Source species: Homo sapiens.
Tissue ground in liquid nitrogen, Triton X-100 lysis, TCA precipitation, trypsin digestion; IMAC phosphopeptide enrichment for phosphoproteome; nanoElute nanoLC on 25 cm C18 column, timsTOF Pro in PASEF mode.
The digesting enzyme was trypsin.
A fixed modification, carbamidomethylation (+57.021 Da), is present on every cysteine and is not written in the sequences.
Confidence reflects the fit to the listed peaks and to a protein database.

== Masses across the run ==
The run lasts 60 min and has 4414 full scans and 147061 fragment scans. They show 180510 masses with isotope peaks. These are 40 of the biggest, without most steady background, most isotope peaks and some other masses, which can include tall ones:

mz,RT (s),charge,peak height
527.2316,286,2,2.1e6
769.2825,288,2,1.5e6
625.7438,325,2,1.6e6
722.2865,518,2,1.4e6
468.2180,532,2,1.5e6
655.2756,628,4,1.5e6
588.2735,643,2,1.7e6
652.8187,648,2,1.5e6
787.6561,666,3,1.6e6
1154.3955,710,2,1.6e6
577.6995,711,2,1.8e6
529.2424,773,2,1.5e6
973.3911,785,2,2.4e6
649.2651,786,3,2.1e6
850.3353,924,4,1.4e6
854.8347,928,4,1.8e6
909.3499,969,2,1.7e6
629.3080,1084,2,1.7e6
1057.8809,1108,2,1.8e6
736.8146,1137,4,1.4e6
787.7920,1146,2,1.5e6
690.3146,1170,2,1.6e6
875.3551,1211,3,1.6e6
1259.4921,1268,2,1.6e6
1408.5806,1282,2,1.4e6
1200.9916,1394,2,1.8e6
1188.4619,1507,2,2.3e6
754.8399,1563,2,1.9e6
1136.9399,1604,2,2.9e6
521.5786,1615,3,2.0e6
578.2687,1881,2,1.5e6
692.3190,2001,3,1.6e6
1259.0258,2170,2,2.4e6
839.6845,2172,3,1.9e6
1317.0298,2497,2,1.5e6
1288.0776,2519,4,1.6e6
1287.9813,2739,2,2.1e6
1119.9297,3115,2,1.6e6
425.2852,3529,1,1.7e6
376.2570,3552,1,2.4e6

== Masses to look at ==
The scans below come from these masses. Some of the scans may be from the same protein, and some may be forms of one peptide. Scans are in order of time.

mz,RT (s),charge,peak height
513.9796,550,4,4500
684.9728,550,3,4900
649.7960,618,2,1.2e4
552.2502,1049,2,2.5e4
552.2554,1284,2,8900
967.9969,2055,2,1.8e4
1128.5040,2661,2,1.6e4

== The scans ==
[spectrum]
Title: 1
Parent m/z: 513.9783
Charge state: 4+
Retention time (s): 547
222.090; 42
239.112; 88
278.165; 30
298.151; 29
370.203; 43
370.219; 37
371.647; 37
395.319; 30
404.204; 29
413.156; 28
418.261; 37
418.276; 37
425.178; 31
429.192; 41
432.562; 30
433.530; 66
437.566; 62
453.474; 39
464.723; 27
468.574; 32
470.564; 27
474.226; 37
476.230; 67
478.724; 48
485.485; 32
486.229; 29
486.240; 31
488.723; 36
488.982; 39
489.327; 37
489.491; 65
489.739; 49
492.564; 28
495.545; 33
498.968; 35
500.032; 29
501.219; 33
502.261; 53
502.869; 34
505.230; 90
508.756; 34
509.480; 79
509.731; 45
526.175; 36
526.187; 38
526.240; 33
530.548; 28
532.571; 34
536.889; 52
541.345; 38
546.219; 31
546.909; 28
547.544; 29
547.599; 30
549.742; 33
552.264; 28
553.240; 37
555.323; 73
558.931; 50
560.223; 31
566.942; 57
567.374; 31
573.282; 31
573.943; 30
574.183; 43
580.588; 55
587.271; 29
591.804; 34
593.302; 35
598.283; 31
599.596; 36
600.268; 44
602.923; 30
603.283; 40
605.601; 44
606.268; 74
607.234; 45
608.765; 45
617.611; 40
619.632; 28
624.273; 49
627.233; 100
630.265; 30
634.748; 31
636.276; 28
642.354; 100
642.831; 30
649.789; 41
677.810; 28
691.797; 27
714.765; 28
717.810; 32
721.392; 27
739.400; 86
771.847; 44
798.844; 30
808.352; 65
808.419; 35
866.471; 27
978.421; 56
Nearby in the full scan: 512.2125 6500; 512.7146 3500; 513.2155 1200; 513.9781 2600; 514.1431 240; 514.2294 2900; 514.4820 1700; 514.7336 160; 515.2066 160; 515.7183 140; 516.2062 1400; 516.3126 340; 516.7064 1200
Peak identities:
y4	418.261
y5	555.323
y5(2+)	278.165
y6	642.354
y7	739.400
y7(2+)	370.203
y12(2+)	649.789
y12(3+)	433.530
y13(3+)	476.230
y17(3+)	605.601
b2	239.112
b4	425.178
b6	627.233
b18(3+)	636.276
y7-H2O	721.392
y8-H3PO4	808.419
b12-H3PO4(2+)	608.765
precursor-H3PO4(4+)	489.491
precursor-H2O(4+)	509.480
precursor-NH3(4+)	509.731
int. PSHTLG	593.302
precursor-H3PO4(4+) iso1	489.739
Top candidate: THGESDKGPHTS(ph)PSHTLGK
Confidence: 0.90
Also possible: THGESDKGPHT(ph)SPSHTLGK, probability 0.10
The fragments leave the site open.
Protein: SH2 domain-containing protein 3C (SH2D3C, Q8N5H7)

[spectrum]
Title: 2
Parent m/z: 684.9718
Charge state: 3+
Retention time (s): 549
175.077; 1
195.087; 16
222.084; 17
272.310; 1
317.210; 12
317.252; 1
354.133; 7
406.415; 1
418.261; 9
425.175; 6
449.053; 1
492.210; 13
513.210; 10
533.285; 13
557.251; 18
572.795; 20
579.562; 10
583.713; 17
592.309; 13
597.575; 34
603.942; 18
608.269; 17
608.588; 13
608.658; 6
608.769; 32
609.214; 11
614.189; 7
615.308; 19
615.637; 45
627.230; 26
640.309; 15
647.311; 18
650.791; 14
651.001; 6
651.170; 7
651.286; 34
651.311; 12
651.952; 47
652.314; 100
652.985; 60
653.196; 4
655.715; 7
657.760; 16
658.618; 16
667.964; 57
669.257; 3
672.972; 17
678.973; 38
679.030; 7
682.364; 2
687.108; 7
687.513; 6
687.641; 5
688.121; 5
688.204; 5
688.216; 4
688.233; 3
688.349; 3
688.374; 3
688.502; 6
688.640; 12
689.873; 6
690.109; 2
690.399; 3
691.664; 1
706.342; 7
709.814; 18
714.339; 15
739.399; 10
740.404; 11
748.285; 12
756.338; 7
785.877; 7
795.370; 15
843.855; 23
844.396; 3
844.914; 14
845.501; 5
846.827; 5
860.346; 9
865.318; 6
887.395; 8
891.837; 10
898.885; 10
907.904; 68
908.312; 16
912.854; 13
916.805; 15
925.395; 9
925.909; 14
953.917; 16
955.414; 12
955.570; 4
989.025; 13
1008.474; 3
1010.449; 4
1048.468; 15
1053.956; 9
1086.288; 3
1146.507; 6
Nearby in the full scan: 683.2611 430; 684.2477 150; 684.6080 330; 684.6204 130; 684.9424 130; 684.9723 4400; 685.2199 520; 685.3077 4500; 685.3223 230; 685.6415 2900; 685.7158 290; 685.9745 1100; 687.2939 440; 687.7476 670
Same neutral mass as scan 1, in a different charge state and at about the same time. Shared peaks include that scan's b4, b6, y4 and y7.
Peak identities:
y4	418.261
y7	739.399
y17(2+)	907.904
y18(3+)	651.286
b4	425.175
b6	627.230
b12(2+)	657.760
b17(2+)	925.395
b18(2+)	953.917
y17-H2O(2+)	898.885
b6-H2O	609.214
b12-H3PO4(2+)	608.769
b16-NH3(2+)	860.346
precursor-H3PO4(3+)	652.314
precursor-H2O(3+)	678.973
Top candidate: THGESDKGPHTS(ph)PSHTLGK
Confidence: 0.75
Also possible: THGESDKGPHT(ph)SPSHTLGK, probability 0.10
The fragments leave the site open.
Protein: SH2 domain-containing protein 3C (SH2D3C, Q8N5H7)

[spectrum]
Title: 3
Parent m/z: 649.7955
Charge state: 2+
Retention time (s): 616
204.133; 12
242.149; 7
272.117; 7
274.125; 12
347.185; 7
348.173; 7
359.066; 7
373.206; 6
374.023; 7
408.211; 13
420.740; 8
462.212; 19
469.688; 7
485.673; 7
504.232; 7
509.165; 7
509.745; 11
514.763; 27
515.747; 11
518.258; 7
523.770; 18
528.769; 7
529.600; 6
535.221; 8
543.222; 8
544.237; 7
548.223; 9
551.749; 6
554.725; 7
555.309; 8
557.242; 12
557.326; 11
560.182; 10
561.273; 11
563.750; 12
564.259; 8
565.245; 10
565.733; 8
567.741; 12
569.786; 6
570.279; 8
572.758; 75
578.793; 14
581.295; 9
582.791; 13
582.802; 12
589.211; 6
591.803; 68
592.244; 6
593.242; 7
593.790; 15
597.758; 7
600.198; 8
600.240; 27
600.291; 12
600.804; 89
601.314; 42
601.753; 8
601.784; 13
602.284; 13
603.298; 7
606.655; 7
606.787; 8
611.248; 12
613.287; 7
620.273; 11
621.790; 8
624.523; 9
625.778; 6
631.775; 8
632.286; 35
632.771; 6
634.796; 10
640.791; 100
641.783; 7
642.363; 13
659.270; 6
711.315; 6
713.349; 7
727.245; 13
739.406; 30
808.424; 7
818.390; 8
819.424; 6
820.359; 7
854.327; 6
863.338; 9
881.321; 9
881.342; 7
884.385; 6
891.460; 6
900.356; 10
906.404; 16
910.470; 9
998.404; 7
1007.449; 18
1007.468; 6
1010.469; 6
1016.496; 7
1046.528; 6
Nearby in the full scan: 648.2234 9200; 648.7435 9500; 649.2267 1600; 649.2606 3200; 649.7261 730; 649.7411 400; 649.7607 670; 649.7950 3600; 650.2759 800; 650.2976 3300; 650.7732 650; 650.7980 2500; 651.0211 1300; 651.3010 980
Peak identities:
y2	204.133
y7	739.406
y8	906.404
y9	1007.449
y9(2+)	504.232
y10(2+)	572.758
b5	560.182
b8	881.321
y8-H3PO4	808.424
y10-H3PO4	1046.528
y10-H3PO4(2+)	523.770
y10-H2O(2+)	563.750
b3-H2O	274.125
b5-H3PO4	462.212
b11-H2O(2+)	567.741
precursor-H3PO4(2+)	600.804
precursor-H2O(2+)	640.791
Top candidate: GPHTS(ph)PSHTLGK
Confidence: 0.95
Protein: SH2 domain-containing protein 3C (SH2D3C, Q8N5H7)

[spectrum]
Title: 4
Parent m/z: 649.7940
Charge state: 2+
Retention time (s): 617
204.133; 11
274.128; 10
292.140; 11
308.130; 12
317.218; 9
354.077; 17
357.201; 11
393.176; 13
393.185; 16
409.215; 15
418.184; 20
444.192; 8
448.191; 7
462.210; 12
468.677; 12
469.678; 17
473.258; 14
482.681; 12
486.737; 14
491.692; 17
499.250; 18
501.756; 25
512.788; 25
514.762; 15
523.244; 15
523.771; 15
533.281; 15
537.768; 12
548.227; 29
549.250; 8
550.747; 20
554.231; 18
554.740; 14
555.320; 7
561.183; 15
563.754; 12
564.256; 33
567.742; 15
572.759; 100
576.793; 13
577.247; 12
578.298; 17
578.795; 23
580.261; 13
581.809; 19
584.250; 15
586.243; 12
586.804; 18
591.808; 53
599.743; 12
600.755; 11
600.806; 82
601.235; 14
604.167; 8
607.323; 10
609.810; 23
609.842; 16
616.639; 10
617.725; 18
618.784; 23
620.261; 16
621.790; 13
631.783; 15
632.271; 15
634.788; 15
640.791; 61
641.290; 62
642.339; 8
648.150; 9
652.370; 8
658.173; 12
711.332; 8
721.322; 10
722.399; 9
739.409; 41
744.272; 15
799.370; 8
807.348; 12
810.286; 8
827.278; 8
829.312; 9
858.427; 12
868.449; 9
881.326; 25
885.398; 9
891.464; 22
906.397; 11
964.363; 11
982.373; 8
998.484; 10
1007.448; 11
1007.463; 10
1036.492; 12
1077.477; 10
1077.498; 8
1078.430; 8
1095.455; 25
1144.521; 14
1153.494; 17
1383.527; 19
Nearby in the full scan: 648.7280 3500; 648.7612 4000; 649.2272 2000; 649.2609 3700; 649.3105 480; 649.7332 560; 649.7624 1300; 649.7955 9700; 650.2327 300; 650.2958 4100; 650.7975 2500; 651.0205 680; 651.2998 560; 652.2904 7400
The same precursor as scan 3 and at about the same time. The peaks in common include that scan's b8, y2, y7, y8, y9 and y10(2+).
Peak identities:
y2	204.133
y3	317.218
y5	555.320
y7	739.409
y8	906.397
y9	1007.463
y10	1144.521
y10(2+)	572.759
b3	292.140
b4	393.185
b7	744.272
b8	881.326
b9	982.373
b9(2+)	491.692
b10	1095.455
b10(2+)	548.227
y10-H3PO4(2+)	523.771
y10-H2O(2+)	563.754
y10-NH3(2+)	564.256
b3-H2O	274.128
b5-H3PO4	462.210
b9-H2O	964.363
b9-H2O(2+)	482.681
b10-H3PO4(2+)	499.250
b11-H2O(2+)	567.742
precursor-H3PO4(2+)	600.806
precursor-H2O(2+)	640.791
precursor-NH3(2+)	641.290
int. HTLG	409.215
Top candidate: GPHTS(ph)PSHTLGK
Confidence: 0.99
Protein: SH2 domain-containing protein 3C (SH2D3C, Q8N5H7)

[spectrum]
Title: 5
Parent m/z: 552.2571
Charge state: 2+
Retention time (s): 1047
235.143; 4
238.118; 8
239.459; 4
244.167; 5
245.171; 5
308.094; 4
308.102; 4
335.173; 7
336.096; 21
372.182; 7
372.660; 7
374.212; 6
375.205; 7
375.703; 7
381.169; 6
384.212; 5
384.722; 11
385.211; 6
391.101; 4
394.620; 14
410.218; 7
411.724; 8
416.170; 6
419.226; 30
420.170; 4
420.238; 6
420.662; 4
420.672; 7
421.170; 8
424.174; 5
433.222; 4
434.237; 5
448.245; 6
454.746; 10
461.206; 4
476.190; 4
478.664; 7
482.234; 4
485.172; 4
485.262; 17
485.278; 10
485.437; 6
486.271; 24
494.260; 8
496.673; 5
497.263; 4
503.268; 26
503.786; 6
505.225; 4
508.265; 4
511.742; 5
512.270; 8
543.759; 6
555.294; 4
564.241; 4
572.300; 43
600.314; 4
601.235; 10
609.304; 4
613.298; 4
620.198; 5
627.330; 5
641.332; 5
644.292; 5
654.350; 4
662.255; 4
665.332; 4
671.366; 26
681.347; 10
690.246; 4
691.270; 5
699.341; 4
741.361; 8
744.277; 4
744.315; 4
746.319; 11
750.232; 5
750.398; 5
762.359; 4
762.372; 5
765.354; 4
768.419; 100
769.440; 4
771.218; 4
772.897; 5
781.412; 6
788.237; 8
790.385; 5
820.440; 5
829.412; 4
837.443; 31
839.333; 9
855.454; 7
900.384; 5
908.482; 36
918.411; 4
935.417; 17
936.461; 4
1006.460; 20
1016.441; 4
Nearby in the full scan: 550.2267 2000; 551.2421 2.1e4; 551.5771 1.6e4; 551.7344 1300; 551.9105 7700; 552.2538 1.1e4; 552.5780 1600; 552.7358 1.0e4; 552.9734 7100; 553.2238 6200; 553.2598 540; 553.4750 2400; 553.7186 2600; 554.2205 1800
Peak identities:
y2	244.167
y5	485.278
y6	572.300
y7	671.366
y8	768.419
y8(2+)	384.722
y9	935.417
y10	1006.460
b3	336.096
y7-NH3	654.350
y9-H3PO4	837.443
y9-NH3	918.411
y9-H3PO4(2+)	419.226
y10-H3PO4	908.482
y10-H3PO4(2+)	454.746
b3-H3PO4	238.118
b4-H3PO4	335.173
b5-H3PO4	434.237
b6-H2O	601.235
b9-H3PO4	762.372
a3	308.102
precursor-H3PO4(2+)	503.268
Top candidate: PAS(ph)PVSPSGPK
Confidence: 0.99
Protein: SH2 domain-containing protein 3C (SH2D3C, Q8N5H7)

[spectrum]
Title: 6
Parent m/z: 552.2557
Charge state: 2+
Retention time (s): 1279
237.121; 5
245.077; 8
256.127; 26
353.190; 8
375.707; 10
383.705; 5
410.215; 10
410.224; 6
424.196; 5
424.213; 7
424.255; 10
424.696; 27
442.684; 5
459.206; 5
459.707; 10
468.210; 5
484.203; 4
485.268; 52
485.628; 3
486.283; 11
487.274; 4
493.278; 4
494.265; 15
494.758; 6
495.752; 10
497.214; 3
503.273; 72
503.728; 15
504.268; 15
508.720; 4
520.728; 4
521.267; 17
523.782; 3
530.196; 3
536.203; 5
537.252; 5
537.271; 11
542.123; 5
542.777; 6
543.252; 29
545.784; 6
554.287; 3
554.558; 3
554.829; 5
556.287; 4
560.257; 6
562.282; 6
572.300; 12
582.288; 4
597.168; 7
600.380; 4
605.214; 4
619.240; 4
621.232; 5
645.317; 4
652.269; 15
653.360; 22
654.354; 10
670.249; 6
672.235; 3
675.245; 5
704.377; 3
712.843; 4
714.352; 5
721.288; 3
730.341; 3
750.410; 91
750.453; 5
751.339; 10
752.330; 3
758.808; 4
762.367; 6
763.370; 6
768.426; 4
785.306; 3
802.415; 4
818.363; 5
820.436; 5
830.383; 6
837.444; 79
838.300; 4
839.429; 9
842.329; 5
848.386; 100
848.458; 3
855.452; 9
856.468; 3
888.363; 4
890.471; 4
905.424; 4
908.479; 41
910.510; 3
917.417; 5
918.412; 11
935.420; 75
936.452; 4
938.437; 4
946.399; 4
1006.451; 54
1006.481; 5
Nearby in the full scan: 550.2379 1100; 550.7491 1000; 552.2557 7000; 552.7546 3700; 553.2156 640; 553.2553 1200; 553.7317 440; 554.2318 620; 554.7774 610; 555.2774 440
The same precursor as scan 5, but 4 min later. A modification may sit on another residue here, which would move the fragments between the two sites. Shared peaks include that scan's y5, y9 and y10.
Peak identities:
y5	485.268
y6	652.269
y7	751.339
y8	848.386
y8(2+)	424.696
y9	935.420
y9(2+)	468.210
y10	1006.451
y10(2+)	503.728
b3	256.127
b6	619.240
y6-H3PO4	554.287
y7-H3PO4	653.360
y8-H3PO4	750.410
y8-H2O	830.383
y8-H3PO4(2+)	375.707
y9-H3PO4	837.444
y9-H2O	917.417
y9-H2O(2+)	459.206
y9-NH3(2+)	459.707
y10-H3PO4	908.479
b6-H3PO4	521.267
b8-H2O	785.306
b9-H3PO4	762.367
b9-H2O	842.329
precursor-H3PO4(2+)	503.273
precursor-H2O(2+)	543.252
Top candidate: PASPVS(ph)PSGPK
Confidence: 0.99
Protein: SH2 domain-containing protein 3C (SH2D3C, Q8N5H7)

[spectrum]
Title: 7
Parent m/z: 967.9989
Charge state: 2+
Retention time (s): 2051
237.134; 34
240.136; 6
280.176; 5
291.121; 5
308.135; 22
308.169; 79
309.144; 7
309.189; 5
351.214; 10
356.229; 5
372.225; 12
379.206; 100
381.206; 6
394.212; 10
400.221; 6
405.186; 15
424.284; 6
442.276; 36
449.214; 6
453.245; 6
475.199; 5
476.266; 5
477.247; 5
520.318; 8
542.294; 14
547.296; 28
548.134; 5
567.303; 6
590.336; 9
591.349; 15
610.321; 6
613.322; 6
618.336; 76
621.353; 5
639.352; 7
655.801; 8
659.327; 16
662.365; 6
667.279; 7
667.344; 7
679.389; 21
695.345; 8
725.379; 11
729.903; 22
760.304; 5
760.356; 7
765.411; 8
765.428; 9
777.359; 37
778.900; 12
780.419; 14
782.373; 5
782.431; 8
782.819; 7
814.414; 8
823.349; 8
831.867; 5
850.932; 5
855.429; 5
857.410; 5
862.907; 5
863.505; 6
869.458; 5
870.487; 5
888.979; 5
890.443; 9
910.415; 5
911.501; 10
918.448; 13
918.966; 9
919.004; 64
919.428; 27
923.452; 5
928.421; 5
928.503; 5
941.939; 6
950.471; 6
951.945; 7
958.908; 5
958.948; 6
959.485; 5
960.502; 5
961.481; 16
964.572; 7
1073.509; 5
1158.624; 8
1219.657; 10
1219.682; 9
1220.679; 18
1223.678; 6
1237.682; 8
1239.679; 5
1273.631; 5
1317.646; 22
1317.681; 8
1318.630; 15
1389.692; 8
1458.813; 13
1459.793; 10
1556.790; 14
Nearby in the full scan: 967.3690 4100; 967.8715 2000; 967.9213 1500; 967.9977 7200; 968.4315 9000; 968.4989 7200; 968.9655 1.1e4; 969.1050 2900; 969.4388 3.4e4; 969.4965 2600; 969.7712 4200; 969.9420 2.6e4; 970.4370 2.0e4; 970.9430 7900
Peak identities:
y4	442.276
y7	777.359
y8	890.443
y9	961.481
y13	1317.646
y13(2+)	659.327
y16	1556.790
y16(2+)	778.900
y17(2+)	814.414
y19(2+)	918.448
b2	237.134
b3	308.169
b4	379.206
b5	476.266
b6	547.296
b7	618.336
b13	1158.624
y7-H3PO4	679.389
y9-H3PO4	863.505
y10-H3PO4	964.572
y13-H3PO4	1219.682
y16-H3PO4	1458.813
y16-H3PO4(2+)	729.903
y17-H3PO4(2+)	765.428
y19-H3PO4(2+)	869.458
b14-H2O	1237.682
a3	280.176
a4	351.214
a7	590.336
precursor-H3PO4(2+)	919.004
precursor-NH3(2+)	959.485
int. AAP	240.136
Top candidate: VHAAPAAPSATALPAS(ph)PVAR
Confidence: 0.99
Protein: SH2 domain-containing protein 3C (SH2D3C, Q8N5H7)

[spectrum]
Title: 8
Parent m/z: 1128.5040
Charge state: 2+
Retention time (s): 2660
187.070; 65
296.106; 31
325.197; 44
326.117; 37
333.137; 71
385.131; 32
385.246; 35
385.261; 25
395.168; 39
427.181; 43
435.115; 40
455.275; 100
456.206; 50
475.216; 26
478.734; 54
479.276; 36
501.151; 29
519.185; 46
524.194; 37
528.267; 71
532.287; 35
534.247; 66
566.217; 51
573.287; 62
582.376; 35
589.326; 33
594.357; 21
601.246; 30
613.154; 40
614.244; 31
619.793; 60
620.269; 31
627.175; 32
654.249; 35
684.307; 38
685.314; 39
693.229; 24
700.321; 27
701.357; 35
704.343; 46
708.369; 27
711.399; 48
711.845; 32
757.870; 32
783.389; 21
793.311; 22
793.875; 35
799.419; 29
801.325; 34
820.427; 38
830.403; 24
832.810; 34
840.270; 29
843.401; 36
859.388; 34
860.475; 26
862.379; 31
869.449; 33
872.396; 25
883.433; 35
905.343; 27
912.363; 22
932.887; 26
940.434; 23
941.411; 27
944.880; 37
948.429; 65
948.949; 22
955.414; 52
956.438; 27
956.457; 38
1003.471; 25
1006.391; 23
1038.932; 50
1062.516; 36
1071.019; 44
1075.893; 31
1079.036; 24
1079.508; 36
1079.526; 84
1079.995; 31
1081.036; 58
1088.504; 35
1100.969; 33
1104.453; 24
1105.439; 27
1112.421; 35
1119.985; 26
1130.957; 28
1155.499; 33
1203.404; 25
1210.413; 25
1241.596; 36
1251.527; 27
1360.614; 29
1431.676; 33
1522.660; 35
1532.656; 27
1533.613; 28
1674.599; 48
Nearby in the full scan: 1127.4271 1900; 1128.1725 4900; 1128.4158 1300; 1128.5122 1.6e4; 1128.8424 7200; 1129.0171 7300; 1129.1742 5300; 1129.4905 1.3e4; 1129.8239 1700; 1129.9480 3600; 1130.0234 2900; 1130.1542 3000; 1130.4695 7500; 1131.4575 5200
Peak identities: none made
Top candidate: no peptide assigned

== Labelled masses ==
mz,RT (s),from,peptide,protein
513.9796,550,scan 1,THGESDKGPHTS(ph)PSHTLGK (site uncertain),SH2D3C
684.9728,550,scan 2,THGESDKGPHTS(ph)PSHTLGK (site uncertain),SH2D3C
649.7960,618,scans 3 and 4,GPHTS(ph)PSHTLGK,SH2D3C
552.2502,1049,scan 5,PAS(ph)PVSPSGPK,SH2D3C
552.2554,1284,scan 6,PASPVS(ph)PSGPK,SH2D3C
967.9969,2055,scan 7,VHAAPAAPSATALPAS(ph)PVAR,SH2D3C
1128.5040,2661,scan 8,unknown,-

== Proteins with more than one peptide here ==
- Scans 1, 2, 3, 4, 5, 6 and 7: 4 peptides of SH2 domain-containing protein 3C (SH2D3C, Q8N5H7). These scans cover residues 341-351, 425-444 and 459-477 of its 860 residues.